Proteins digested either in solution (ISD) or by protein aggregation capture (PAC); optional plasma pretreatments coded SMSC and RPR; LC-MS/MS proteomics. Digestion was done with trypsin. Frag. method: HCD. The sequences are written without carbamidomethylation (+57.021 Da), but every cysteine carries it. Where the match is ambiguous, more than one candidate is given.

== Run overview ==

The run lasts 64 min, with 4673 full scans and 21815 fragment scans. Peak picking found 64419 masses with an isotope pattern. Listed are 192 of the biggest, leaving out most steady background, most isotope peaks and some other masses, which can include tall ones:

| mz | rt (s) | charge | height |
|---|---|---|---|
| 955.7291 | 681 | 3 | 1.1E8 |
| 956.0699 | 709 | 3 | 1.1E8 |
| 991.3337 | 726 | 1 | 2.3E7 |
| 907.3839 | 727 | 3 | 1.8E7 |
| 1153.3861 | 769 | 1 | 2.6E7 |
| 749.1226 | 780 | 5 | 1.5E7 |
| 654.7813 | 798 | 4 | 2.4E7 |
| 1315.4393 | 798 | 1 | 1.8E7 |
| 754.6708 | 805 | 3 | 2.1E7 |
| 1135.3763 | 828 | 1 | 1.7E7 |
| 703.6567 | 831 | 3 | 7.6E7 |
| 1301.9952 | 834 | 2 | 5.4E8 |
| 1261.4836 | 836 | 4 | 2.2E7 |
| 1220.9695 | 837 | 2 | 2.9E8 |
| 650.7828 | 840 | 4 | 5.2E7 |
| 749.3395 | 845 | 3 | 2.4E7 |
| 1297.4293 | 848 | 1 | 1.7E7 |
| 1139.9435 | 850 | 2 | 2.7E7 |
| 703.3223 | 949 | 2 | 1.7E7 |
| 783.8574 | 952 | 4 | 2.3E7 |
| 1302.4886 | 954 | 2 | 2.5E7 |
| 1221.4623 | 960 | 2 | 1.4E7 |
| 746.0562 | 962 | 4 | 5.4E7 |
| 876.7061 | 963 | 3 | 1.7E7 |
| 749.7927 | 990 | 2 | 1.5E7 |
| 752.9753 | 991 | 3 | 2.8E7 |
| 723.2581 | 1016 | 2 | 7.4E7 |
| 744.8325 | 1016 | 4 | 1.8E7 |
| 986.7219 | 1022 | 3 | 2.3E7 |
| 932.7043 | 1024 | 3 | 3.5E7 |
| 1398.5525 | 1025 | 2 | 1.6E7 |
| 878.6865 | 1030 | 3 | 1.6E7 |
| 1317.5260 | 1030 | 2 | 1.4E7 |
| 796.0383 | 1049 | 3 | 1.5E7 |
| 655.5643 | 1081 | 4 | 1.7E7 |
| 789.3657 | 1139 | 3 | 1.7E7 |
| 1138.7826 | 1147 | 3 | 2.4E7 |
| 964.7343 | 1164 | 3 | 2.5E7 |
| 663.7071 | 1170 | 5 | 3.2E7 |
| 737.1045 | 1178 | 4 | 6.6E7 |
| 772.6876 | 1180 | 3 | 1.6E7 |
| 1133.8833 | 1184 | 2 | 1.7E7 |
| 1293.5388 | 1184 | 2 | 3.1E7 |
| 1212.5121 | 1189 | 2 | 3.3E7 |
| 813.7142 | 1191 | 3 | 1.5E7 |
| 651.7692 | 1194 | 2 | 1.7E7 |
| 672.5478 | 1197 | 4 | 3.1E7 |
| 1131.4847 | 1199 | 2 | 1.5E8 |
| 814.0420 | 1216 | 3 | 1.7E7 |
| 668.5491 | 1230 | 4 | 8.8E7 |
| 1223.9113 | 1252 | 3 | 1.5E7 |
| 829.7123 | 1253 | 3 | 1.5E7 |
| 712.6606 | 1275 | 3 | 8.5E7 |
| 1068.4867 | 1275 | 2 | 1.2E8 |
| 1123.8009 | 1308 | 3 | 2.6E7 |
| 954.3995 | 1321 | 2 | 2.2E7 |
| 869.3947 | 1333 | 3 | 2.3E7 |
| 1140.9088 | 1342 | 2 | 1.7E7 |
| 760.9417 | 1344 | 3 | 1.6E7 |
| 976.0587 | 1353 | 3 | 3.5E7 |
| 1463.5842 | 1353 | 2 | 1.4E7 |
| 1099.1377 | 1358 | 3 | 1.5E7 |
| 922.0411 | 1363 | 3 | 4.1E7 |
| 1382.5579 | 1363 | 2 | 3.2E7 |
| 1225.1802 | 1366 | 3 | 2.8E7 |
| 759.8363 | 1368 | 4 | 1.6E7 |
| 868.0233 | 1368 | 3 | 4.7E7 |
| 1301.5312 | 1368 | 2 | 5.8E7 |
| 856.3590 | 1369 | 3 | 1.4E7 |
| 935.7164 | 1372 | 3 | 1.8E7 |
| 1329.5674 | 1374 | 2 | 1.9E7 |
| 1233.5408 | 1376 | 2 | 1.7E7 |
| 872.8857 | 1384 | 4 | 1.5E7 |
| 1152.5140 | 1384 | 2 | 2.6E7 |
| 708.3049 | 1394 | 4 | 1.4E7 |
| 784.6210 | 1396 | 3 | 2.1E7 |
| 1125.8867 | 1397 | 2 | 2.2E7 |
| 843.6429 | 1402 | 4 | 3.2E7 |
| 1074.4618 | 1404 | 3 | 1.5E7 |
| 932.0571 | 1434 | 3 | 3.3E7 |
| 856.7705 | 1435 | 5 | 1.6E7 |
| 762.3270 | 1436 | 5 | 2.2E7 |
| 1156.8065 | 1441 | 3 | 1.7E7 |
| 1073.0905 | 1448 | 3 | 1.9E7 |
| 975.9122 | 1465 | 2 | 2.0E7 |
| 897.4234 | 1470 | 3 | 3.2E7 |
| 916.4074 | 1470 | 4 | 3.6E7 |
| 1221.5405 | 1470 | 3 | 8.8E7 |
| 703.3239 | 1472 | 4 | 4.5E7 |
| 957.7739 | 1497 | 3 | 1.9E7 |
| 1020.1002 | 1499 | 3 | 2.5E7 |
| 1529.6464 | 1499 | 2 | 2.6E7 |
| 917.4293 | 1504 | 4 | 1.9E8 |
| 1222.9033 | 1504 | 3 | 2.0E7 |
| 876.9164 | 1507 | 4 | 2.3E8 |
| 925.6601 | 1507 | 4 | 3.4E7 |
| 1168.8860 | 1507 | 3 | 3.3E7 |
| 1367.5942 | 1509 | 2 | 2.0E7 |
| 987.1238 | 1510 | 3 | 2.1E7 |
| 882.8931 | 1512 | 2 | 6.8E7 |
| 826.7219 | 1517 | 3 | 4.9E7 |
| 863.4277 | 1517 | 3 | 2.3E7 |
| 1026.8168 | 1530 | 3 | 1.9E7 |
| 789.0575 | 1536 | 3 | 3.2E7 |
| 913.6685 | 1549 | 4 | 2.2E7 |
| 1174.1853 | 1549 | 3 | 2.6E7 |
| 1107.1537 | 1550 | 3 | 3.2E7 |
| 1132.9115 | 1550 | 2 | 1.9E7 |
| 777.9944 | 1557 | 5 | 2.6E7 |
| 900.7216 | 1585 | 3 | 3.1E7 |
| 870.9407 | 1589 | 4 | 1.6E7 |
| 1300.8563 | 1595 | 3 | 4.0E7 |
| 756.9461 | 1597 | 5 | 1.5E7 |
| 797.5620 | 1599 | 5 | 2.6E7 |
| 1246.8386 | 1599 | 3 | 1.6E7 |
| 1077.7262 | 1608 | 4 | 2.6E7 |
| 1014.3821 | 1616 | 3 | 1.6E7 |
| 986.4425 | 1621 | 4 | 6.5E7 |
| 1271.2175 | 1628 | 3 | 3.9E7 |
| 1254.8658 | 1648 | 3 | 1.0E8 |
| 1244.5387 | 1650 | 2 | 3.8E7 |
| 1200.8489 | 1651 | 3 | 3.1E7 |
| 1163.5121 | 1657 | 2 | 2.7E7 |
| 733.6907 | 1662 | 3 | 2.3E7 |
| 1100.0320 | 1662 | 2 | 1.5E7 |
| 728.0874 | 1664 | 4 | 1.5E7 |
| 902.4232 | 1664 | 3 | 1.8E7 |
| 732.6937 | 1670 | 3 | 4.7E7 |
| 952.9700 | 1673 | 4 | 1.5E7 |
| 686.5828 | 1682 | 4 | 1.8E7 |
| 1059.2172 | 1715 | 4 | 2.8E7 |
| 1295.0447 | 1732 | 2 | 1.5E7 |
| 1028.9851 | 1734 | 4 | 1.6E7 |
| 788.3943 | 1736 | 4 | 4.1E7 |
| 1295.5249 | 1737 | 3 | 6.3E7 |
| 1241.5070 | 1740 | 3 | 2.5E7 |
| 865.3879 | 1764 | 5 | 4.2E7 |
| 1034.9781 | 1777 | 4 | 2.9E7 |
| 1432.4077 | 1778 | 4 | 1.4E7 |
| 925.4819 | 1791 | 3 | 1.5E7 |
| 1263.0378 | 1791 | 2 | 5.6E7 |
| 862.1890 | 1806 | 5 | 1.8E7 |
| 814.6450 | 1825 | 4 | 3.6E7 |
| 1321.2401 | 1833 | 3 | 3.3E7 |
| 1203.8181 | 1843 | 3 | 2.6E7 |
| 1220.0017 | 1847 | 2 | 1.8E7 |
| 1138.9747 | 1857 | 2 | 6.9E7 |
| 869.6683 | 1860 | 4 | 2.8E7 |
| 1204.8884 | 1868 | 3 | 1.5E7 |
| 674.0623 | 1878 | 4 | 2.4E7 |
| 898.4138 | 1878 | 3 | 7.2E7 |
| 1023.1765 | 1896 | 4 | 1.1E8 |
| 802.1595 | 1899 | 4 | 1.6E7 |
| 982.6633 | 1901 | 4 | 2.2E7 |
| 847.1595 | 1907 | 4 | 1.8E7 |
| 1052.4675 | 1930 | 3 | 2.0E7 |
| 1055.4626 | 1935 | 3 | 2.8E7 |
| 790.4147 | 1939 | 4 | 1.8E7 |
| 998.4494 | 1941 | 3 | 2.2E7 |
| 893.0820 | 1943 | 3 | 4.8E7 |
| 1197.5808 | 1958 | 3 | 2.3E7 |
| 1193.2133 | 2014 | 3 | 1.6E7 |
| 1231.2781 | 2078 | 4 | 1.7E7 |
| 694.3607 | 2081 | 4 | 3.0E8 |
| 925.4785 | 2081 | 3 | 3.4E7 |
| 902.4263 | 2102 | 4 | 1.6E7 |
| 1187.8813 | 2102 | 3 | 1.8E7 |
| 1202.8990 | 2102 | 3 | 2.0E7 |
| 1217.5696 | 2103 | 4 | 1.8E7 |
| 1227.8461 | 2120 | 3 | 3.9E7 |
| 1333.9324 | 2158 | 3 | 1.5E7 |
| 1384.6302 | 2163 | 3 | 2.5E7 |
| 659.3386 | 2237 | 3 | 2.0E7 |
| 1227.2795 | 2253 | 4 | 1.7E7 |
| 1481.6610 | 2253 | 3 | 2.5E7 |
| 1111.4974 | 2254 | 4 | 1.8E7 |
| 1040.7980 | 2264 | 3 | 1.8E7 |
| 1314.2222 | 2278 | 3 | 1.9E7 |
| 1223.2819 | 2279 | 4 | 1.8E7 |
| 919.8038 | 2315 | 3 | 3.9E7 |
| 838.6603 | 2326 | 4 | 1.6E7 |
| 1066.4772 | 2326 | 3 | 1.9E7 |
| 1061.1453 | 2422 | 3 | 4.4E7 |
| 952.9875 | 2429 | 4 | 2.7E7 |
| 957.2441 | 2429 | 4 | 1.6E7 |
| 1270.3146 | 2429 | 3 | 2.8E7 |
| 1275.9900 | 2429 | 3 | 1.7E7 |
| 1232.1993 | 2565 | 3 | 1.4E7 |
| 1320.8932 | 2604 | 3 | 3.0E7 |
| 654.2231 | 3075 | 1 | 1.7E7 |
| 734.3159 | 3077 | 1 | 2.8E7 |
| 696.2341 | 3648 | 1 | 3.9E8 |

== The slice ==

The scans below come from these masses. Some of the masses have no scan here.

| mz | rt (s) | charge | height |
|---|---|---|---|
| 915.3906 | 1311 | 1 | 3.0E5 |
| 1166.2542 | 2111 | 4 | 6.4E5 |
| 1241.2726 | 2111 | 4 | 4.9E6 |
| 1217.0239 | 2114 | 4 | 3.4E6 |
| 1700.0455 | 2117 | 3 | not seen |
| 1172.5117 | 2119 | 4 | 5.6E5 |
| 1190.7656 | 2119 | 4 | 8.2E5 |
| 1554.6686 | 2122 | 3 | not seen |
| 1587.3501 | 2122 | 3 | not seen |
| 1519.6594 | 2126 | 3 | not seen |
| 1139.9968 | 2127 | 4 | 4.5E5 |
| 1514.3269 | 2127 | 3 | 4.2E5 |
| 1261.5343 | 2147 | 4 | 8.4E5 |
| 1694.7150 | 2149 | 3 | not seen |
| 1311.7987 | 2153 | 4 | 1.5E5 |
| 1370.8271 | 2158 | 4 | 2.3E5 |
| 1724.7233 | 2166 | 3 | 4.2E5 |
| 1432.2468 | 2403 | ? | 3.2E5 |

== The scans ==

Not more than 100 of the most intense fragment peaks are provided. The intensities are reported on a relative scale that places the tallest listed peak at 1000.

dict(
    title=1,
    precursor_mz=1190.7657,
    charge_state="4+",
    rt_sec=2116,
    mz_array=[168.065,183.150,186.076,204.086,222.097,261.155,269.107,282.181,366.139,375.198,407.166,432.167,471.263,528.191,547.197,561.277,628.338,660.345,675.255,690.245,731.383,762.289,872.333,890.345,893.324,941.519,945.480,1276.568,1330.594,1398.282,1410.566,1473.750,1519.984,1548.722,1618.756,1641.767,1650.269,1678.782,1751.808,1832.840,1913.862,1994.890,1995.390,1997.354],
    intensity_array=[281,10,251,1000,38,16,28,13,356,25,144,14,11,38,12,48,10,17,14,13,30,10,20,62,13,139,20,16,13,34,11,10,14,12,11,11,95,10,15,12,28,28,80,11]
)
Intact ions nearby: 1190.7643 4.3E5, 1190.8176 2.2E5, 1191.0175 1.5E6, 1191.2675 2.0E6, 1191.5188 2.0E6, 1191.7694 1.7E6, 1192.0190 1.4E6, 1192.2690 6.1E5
Suggested sequence: MHYDQSQPPYYN(HexNAc5Hex4)VTAM(ox)NVPIAVWNGGK - probable, 90%
Identified fragments: 261.155 -> y3 +GGK | 375.198 -> y4 +N | 561.277 -> y5 +W | 660.345 -> y6 +V | 731.383 -> y7 +A | 941.519 -> y9 +PI | 471.263 -> y9++ | 1473.750 -> y14 | 269.107 -> b2 +MH | 432.167 -> b3 +Y | 547.197 -> b4 +D | 675.255 -> b5 +Q | 762.289 -> b6 +S | 890.345 -> b7 +Q | 1410.566 -> b11 | 872.333 -> b7-H2O | 168.065 -> ox HexNAc-2H2O | 186.076 -> ox HexNAc-H2O | 204.086 -> ox HexNAc | 366.139 -> ox HexHexNAc | 528.191 -> ox Hex2HexNAc | 1548.722 -> Y0++ | 1650.269 -> Y1++ | 1751.808 -> Y2++ | 1832.840 -> Y3++ | 1913.862 -> Y4++ | 1994.890 -> Y5++ | 282.181 -> internal PIA | 1995.390 -> Y5++ 13C

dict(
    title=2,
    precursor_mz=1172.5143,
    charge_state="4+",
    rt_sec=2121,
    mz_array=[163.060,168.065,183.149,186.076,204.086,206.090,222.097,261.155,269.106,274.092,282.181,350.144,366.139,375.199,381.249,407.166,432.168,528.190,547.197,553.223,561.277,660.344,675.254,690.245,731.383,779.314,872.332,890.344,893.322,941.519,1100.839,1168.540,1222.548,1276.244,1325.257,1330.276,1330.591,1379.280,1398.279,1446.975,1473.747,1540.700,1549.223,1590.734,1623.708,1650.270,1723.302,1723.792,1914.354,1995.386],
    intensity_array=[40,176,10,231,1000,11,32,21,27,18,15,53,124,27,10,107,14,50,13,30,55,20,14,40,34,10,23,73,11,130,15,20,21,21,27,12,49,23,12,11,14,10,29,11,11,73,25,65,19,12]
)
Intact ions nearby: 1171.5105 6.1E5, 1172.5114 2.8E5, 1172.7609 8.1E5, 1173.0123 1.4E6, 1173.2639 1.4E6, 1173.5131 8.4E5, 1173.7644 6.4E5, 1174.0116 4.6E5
Suggested sequence: MHYDQSQPPYYNVTAM(ox)NVPIAVWNGGK carrying about 1591 Da of N-glycan of unsettled composition - probable, 90%
Identified fragments: 261.155 -> y3 +GGK | 375.199 -> y4 +N | 561.277 -> y5 +W | 660.344 -> y6 +V | 731.383 -> y7 +A | 941.519 -> y9 +PI | 1473.747 -> y14 | 269.106 -> b2 +MH | 432.168 -> b3 +Y | 547.197 -> b4 +D | 675.254 -> b5 +Q | 890.344 -> b7 +SQ | 872.332 -> b7-H2O | 168.065 -> ox HexNAc-2H2O | 186.076 -> ox HexNAc-H2O | 204.086 -> ox HexNAc | 366.139 -> ox HexHexNAc | 528.190 -> ox Hex2HexNAc | 1276.244 -> Y4+++ | 1650.270 -> Y1++ | 282.181 -> internal PIA | 381.249 -> internal VPIA

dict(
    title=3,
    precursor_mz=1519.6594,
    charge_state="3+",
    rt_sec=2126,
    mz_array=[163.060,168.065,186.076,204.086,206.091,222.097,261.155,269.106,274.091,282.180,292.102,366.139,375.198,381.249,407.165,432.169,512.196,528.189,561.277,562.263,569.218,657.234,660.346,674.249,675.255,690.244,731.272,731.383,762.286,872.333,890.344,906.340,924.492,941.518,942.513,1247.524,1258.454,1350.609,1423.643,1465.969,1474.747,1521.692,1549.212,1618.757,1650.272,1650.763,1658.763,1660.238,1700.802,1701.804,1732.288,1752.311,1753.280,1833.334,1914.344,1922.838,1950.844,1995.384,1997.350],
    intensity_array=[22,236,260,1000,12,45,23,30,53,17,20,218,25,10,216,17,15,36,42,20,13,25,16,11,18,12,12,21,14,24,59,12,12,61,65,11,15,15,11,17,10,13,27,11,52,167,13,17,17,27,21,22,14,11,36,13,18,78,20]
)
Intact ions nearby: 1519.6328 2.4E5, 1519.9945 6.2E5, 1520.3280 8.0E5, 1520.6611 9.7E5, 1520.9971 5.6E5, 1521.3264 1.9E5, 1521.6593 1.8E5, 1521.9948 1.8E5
Suggested sequence: no reliable match

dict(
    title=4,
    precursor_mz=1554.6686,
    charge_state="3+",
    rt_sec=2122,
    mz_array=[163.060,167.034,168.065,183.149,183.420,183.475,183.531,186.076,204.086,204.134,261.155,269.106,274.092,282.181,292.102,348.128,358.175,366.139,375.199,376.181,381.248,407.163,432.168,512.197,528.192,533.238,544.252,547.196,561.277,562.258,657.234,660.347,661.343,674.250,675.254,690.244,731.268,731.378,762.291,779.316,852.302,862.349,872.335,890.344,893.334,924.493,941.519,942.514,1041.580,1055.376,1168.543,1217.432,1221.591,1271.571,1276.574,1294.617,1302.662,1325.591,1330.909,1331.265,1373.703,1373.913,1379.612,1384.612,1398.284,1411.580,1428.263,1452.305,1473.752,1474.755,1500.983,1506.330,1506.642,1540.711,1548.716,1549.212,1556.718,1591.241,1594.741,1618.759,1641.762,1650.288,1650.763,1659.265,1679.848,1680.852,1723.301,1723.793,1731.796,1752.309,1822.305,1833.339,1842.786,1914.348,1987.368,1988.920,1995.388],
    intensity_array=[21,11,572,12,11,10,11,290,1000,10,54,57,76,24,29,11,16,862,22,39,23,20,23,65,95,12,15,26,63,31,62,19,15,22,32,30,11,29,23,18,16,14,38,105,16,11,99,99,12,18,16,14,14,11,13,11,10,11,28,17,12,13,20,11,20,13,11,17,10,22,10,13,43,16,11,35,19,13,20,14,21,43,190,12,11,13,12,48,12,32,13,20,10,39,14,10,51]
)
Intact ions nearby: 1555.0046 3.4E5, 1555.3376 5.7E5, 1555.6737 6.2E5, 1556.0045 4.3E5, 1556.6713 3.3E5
Suggested sequence: MHYDQSQPPYYNVTAM(ox)NVPIAVWNGGK with an N-glycan of about 1566 Da, composition not settled - probable, 90%
Identified fragments: 204.134 -> y2 +GK | 261.155 -> y3 +G | 375.199 -> y4 +N | 561.277 -> y5 +W | 660.347 -> y6 +V | 731.378 -> y7 +A | 941.519 -> y9 +PI | 1473.752 -> y14 | 269.106 -> b2 +MH | 432.168 -> b3 +Y | 547.196 -> b4 +D | 675.254 -> b5 +Q | 762.291 -> b6 +S | 890.344 -> b7 +Q | 358.175 -> y4-NH3 | 544.252 -> y5-NH3 | 924.493 -> y9-NH3 | 872.335 -> b7-H2O | 862.349 -> a7 | 168.065 -> ox HexNAc-2H2O | 186.076 -> ox HexNAc-H2O | 204.086 -> ox HexNAc | 366.139 -> ox HexHexNAc | 512.197 -> ox HexHexNAcFuc | 528.192 -> ox Hex2HexNAc | 1548.716 -> Y0++ | 1723.301 -> Y1+Fuc++ | 282.181 -> internal PIA | 381.248 -> internal VPIA | 1549.212 -> Y0++ 13C

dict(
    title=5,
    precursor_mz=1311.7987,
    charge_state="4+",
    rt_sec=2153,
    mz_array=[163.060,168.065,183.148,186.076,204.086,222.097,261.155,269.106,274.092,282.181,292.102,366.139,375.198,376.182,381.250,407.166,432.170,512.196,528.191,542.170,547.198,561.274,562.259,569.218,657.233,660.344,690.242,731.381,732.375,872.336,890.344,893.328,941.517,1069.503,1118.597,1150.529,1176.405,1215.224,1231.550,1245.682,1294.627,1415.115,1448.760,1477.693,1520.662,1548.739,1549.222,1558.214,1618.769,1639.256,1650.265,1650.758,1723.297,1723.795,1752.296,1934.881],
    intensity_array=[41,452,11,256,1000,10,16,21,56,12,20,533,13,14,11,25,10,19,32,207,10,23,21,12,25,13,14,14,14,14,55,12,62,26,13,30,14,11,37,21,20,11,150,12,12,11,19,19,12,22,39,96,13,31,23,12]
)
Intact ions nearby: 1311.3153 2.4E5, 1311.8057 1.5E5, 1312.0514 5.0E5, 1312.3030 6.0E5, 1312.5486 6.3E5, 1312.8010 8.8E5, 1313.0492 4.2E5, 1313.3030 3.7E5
Suggested sequence: MHYDQSQPPYYN(HexNAc3Hex5Fuc1NeuAc2)VTAM(ox)NVPIAVWNGGK - probable, 90%
Identified fragments: 261.155 -> y3 +GGK | 375.198 -> y4 +N | 561.274 -> y5 +W | 660.344 -> y6 +V | 731.381 -> y7 +A | 941.517 -> y9 +PI | 269.106 -> b2 +MH | 432.170 -> b3 +Y | 547.198 -> b4 +D | 890.344 -> b7 +QSQ | 872.336 -> b7-H2O | 168.065 -> ox HexNAc-2H2O | 186.076 -> ox HexNAc-H2O | 204.086 -> ox HexNAc | 274.092 -> ox NeuAc-H2O | 292.102 -> ox NeuAc | 366.139 -> ox HexHexNAc | 512.196 -> ox HexHexNAcFuc | 528.191 -> ox Hex2HexNAc | 657.233 -> ox HexHexNAcNeuAc | 1650.265 -> Y1++ | 1723.297 -> Y1+Fuc++ | 282.181 -> internal PIA | 381.250 -> internal VPIA | 1650.758 -> Y1++ 13C | 1723.795 -> Y1+Fuc++ 13C

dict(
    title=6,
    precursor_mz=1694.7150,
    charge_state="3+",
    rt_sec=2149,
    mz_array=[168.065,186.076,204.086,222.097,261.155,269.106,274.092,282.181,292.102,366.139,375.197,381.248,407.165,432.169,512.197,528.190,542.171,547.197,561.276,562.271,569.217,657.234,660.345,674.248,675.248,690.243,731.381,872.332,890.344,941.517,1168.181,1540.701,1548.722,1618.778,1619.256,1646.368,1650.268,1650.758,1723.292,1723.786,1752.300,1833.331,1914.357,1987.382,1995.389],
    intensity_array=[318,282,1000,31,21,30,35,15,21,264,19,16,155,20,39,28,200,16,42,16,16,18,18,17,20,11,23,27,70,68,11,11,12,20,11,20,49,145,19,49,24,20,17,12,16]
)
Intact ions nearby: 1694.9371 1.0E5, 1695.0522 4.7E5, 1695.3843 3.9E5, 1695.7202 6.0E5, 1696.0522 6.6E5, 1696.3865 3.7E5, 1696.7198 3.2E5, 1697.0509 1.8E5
Suggested sequence: MHYDQSQPPYYN(HexNAc3Hex4Fuc1NeuAc2)VTAM(ox)NVPIAVWNGGK - probable, 90%
Identified fragments: 261.155 -> y3 +GGK | 375.197 -> y4 +N | 561.276 -> y5 +W | 660.345 -> y6 +V | 731.381 -> y7 +A | 941.517 -> y9 +PI | 269.106 -> b2 +MH | 432.169 -> b3 +Y | 547.197 -> b4 +D | 675.248 -> b5 +Q | 890.344 -> b7 +SQ | 872.332 -> b7-H2O | 168.065 -> ox HexNAc-2H2O | 186.076 -> ox HexNAc-H2O | 204.086 -> ox HexNAc | 274.092 -> ox NeuAc-H2O | 292.102 -> ox NeuAc | 366.139 -> ox HexHexNAc | 512.197 -> ox HexHexNAcFuc | 528.190 -> ox Hex2HexNAc | 657.234 -> ox HexHexNAcNeuAc | 1548.722 -> Y0++ | 1650.268 -> Y1++ | 1723.292 -> Y1+Fuc++ | 282.181 -> internal PIA | 381.248 -> internal VPIA | 1650.758 -> Y1++ 13C | 1723.786 -> Y1+Fuc++ 13C

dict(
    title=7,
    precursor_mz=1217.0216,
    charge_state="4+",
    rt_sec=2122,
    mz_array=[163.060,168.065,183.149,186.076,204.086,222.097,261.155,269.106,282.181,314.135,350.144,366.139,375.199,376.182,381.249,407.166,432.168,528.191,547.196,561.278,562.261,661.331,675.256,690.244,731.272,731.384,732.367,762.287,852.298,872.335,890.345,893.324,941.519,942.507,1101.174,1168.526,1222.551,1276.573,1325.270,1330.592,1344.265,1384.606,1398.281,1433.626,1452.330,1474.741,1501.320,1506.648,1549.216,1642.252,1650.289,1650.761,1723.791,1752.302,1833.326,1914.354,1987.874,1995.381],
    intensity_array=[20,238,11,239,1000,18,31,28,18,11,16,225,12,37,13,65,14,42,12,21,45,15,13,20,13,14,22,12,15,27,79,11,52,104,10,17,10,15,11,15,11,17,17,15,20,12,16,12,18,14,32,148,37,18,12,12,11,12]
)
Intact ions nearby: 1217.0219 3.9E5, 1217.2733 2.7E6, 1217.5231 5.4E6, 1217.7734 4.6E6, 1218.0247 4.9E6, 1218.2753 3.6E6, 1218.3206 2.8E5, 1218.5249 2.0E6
Suggested sequence: no reliable match

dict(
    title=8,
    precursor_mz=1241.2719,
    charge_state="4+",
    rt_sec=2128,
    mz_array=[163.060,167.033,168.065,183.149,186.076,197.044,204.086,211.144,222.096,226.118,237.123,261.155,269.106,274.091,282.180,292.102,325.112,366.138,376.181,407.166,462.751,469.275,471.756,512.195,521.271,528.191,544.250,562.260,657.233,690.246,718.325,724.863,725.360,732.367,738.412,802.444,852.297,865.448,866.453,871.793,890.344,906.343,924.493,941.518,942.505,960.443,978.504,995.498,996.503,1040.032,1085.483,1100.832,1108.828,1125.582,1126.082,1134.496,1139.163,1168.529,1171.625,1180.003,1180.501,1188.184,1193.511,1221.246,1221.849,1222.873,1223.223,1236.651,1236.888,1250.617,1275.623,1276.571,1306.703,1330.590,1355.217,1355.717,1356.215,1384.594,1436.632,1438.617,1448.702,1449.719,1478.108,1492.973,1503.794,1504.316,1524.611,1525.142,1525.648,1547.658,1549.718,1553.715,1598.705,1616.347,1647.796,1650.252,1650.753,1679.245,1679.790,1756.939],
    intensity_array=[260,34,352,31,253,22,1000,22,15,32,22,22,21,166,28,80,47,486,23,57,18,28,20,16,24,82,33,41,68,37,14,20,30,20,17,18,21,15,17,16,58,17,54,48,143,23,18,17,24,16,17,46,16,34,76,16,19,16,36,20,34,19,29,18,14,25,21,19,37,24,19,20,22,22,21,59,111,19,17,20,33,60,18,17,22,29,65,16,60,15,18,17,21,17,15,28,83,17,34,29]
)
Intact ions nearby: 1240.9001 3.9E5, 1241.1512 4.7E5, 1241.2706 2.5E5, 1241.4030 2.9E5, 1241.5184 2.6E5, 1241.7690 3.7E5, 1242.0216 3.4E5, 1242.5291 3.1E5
Suggested sequence: no reliable match

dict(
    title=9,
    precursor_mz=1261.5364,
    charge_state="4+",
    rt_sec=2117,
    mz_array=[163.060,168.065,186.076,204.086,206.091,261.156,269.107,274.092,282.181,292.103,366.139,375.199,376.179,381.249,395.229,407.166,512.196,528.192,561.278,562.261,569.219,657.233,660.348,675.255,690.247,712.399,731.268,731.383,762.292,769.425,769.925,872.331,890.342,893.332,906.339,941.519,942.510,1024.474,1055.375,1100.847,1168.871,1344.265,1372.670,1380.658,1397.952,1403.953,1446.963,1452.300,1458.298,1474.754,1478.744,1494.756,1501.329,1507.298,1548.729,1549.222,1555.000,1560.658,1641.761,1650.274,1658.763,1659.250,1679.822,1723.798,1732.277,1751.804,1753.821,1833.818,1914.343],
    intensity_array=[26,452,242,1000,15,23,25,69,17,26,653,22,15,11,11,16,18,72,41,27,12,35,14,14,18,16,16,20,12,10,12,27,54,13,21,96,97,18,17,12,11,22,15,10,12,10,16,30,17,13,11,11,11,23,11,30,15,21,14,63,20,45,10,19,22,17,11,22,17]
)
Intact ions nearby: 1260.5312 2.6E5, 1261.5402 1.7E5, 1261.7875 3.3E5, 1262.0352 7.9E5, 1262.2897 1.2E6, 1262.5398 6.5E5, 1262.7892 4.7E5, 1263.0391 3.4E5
Suggested sequence: MHYDQSQPPYYNVTAM(ox)NVPIAVWNGGK plus an N-glycan near 1947 Da; its composition is open - probable, 90%
Identified fragments: 261.156 -> y3 +GGK | 375.199 -> y4 +N | 561.278 -> y5 +W | 660.348 -> y6 +V | 731.383 -> y7 +A | 941.519 -> y9 +PI | 269.107 -> b2 +MH | 675.255 -> b5 +YDQ | 762.292 -> b6 +S | 890.342 -> b7 +Q | 872.331 -> b7-H2O | 168.065 -> ox HexNAc-2H2O | 186.076 -> ox HexNAc-H2O | 204.086 -> ox HexNAc | 366.139 -> ox HexHexNAc | 528.192 -> ox Hex2HexNAc | 1548.729 -> Y0++ | 1650.274 -> Y1++ | 1751.804 -> Y2++ | 282.181 -> internal PIA | 381.249 -> internal VPIA | 1549.222 -> Y0++ 13C

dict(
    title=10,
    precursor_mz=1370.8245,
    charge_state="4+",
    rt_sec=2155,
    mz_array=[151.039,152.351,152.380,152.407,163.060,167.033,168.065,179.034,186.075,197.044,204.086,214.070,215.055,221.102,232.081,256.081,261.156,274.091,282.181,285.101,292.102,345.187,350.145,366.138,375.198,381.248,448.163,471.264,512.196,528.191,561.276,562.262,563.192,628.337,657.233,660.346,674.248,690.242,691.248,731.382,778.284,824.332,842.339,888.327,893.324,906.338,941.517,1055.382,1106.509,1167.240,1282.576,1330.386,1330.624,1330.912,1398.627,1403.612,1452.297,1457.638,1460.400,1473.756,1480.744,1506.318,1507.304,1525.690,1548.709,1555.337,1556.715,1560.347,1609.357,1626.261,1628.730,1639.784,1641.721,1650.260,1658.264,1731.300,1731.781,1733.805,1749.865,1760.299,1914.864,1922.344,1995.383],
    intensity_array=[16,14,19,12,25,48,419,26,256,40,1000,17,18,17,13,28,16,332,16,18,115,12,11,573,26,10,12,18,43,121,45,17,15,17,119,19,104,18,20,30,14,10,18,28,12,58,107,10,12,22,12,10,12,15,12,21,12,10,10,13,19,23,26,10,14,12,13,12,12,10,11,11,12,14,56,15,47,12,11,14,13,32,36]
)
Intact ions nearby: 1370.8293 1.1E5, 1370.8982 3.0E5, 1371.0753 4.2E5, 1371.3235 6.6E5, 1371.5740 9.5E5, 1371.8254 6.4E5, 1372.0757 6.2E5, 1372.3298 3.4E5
Suggested sequence: M(ox)HYDQSQPPYYN(HexNAc4Hex7Fuc1NeuAc1)VTAMNVPIAVWNGGK - probable, 90%
Identified fragments: 261.156 -> y3 +GGK | 375.198 -> y4 +N | 561.276 -> y5 +W | 660.346 -> y6 +V | 731.382 -> y7 +A | 941.517 -> y9 +PI | 471.264 -> y9++ | 285.101 -> b2 +M(ox)H | 448.163 -> b3 +Y | 563.192 -> b4 +D | 691.248 -> b5 +Q | 778.284 -> b6 +S | 906.338 -> b7 +Q | 221.102 -> b2-CH4SO | 842.339 -> b7-CH4SO | 888.327 -> b7-H2O | 168.065 -> ox HexNAc-2H2O | 186.075 -> ox HexNAc-H2O | 204.086 -> ox HexNAc | 274.091 -> ox NeuAc-H2O | 292.102 -> ox NeuAc | 366.138 -> ox HexHexNAc | 512.196 -> ox HexHexNAcFuc | 528.191 -> ox Hex2HexNAc | 657.233 -> ox HexHexNAcNeuAc | 1548.709 -> Y0++ | 1650.260 -> Y1++ | 282.181 -> internal PIA | 381.248 -> internal VPIA

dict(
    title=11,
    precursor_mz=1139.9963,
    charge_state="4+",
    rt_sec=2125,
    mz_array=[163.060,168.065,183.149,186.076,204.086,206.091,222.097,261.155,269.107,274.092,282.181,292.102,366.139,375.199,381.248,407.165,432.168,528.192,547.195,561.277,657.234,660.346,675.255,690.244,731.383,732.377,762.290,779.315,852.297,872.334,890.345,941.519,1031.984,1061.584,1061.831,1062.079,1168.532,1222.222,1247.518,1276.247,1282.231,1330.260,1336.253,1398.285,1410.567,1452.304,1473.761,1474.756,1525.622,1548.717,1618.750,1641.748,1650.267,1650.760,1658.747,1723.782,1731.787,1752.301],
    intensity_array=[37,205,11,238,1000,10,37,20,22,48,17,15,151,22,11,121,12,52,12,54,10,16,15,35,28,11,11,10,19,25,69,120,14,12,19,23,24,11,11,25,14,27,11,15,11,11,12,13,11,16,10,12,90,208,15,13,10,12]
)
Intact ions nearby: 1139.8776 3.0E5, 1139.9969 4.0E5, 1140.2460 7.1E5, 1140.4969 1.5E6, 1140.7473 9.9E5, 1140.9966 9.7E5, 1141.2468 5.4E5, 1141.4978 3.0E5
Suggested sequence: MHYDQSQPPYYNVTAM(ox)NVPIAVWNGGK carrying about 1461 Da of N-glycan of unsettled composition - probable, 90%
Identified fragments: 261.155 -> y3 +GGK | 375.199 -> y4 +N | 561.277 -> y5 +W | 660.346 -> y6 +V | 731.383 -> y7 +A | 941.519 -> y9 +PI | 1473.761 -> y14 | 269.107 -> b2 +MH | 432.168 -> b3 +Y | 547.195 -> b4 +D | 675.255 -> b5 +Q | 762.290 -> b6 +S | 890.345 -> b7 +Q | 1247.518 -> b10 +PPY | 1410.567 -> b11 +Y | 872.334 -> b7-H2O | 168.065 -> ox HexNAc-2H2O | 186.076 -> ox HexNAc-H2O | 204.086 -> ox HexNAc | 366.139 -> ox HexHexNAc | 528.192 -> ox Hex2HexNAc | 1222.222 -> Y3+++ | 1276.247 -> Y4+++ | 1330.260 -> Y5+++ | 1548.717 -> Y0++ | 1650.267 -> Y1++ | 282.181 -> internal PIA | 381.248 -> internal VPIA | 1474.756 -> y14 13C | 1650.760 -> Y1++ 13C

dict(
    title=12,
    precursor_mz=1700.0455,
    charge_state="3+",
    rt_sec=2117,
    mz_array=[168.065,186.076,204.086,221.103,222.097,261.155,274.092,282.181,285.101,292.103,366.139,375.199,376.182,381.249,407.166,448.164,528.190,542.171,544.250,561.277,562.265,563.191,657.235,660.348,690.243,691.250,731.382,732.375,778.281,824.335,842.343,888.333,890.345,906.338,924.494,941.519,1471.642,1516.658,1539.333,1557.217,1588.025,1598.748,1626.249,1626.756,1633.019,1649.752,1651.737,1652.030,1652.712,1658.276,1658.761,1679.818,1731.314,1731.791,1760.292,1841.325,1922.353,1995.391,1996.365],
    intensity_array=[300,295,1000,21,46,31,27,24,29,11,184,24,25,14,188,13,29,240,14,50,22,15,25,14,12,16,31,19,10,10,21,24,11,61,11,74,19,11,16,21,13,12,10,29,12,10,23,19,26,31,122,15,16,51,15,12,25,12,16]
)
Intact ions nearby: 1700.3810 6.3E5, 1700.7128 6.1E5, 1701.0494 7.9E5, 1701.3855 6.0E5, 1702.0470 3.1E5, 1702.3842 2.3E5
Suggested sequence: no peptide assigned

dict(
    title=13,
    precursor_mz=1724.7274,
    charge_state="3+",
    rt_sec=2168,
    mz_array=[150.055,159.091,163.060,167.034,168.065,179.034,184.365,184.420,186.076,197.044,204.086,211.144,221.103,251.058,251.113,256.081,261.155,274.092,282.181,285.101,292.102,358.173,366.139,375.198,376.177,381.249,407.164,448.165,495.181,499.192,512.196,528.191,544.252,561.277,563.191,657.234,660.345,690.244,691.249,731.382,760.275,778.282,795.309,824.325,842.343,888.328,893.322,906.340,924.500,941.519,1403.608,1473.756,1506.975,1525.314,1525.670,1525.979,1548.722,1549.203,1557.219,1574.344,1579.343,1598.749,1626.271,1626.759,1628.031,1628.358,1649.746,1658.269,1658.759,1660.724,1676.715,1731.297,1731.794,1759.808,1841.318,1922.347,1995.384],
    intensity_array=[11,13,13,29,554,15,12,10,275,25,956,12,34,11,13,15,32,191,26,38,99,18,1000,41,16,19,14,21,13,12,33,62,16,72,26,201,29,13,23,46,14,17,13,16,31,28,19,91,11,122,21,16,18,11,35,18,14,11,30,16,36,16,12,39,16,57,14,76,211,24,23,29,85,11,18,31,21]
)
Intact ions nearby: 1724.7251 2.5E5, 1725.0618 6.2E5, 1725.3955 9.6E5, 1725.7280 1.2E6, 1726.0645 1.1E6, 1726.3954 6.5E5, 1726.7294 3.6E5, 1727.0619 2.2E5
Suggested sequence: unassigned

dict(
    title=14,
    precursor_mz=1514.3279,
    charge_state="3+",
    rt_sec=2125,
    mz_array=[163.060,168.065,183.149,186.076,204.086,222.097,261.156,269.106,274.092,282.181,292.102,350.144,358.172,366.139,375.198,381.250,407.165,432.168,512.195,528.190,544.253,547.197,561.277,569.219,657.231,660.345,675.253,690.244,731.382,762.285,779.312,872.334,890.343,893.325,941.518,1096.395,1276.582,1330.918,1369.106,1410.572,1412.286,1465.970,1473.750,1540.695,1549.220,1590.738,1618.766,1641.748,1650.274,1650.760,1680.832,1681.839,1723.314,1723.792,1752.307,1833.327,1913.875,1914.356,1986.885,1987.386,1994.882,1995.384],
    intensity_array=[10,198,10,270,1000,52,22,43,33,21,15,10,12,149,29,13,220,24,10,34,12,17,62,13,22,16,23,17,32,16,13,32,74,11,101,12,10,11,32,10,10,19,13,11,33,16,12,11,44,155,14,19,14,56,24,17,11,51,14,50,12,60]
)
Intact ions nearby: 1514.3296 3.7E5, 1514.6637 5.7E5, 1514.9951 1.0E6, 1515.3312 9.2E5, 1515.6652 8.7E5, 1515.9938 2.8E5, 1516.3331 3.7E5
Suggested sequence: not identified

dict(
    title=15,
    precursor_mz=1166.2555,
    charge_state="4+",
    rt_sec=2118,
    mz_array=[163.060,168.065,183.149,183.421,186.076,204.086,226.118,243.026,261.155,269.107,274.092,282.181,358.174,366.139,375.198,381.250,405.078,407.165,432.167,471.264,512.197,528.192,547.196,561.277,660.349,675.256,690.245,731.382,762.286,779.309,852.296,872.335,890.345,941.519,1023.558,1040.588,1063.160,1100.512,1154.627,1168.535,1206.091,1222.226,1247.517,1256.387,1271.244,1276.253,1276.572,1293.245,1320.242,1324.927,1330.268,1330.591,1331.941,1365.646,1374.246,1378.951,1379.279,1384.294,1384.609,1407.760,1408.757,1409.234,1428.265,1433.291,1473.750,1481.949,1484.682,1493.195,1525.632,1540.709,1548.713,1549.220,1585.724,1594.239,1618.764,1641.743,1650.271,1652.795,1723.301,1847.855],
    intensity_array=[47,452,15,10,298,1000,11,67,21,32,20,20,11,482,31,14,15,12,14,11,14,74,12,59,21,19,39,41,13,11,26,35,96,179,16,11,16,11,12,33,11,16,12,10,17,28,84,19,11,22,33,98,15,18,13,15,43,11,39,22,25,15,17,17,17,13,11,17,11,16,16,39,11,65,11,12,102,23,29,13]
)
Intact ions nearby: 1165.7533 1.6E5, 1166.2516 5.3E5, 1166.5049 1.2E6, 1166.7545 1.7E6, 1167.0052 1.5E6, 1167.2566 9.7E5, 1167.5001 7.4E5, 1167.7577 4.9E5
Suggested sequence: MHYDQSQPPYYN(HexNAc3Hex5Fuc1)VTAM(ox)NVPIAVWNGGK - probable, 90%
Identified fragments: 261.155 -> y3 +GGK | 375.198 -> y4 +N | 561.277 -> y5 +W | 660.349 -> y6 +V | 731.382 -> y7 +A | 941.519 -> y9 +PI | 471.264 -> y9++ | 1040.588 -> y10 +V | 1154.627 -> y11 +N | 1473.750 -> y14 +TAM(ox) | 269.107 -> b2 +MH | 432.167 -> b3 +Y | 547.196 -> b4 +D | 675.256 -> b5 +Q | 762.286 -> b6 +S | 890.345 -> b7 +Q | 1247.517 -> b10 +PPY | 358.174 -> y4-NH3 | 1023.558 -> y10-NH3 | 872.335 -> b7-H2O | 168.065 -> ox HexNAc-2H2O | 186.076 -> ox HexNAc-H2O | 204.086 -> ox HexNAc | 366.139 -> ox HexHexNAc | 512.197 -> ox HexHexNAcFuc | 528.192 -> ox Hex2HexNAc | 1100.512 -> Y1+++ | 1222.226 -> Y3+++ | 1548.713 -> Y0++ | 1650.271 -> Y1++ | 1723.301 -> Y1+Fuc++ | 226.118 -> internal QP | 282.181 -> internal PIA | 381.250 -> internal VPIA | 1549.220 -> Y0++ 13C

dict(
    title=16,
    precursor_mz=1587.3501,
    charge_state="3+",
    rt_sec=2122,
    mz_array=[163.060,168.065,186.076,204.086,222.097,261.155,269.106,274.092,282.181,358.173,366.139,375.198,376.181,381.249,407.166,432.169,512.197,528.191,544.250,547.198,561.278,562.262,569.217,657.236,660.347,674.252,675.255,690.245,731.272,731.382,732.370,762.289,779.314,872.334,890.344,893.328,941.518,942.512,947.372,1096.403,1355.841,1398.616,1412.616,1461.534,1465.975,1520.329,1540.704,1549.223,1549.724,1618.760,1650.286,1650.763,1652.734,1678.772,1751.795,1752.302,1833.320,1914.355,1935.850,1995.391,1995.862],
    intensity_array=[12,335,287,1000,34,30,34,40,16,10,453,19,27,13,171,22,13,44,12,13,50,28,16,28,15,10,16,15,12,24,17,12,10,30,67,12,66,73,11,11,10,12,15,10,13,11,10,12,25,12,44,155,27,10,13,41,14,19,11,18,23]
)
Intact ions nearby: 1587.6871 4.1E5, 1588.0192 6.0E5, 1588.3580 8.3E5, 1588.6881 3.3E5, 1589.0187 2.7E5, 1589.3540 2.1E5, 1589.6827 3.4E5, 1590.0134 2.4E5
Suggested sequence: unassigned

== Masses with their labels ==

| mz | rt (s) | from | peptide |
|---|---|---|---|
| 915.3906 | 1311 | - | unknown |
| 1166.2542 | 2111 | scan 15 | MHYDQSQPPYYN(HexNAc3Hex5Fuc1)VTAM(ox)NVPIAVWNGGK |
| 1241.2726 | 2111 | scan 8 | unknown |
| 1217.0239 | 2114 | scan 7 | unknown |
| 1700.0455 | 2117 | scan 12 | unknown |
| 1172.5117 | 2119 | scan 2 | MHYDQSQPPYYNVTAM(ox)NVPIAVWNGGK carrying about 1591 Da of N-glycan of unsettled composition |
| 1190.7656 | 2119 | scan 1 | MHYDQSQPPYYN(HexNAc5Hex4)VTAM(ox)NVPIAVWNGGK |
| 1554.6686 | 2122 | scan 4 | MHYDQSQPPYYNVTAM(ox)NVPIAVWNGGK, glycosylated (about 1566 Da of glycan, composition uncertain) |
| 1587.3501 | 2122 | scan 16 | unknown |
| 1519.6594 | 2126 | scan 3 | unknown |
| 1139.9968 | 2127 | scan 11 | MHYDQSQPPYYNVTAM(ox)NVPIAVWNGGK with an N-glycan of about 1461 Da, composition not settled |
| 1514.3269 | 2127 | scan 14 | unknown |
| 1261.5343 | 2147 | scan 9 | MHYDQSQPPYYNVTAM(ox)NVPIAVWNGGK, glycosylated (about 1947 Da of glycan, composition uncertain) |
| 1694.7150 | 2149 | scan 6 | MHYDQSQPPYYN(HexNAc3Hex4Fuc1NeuAc2)VTAM(ox)NVPIAVWNGGK |
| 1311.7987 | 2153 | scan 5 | MHYDQSQPPYYN(HexNAc3Hex5Fuc1NeuAc2)VTAM(ox)NVPIAVWNGGK |
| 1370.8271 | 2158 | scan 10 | M(ox)HYDQSQPPYYN(HexNAc4Hex7Fuc1NeuAc1)VTAMNVPIAVWNGGK |
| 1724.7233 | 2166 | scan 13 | unknown |
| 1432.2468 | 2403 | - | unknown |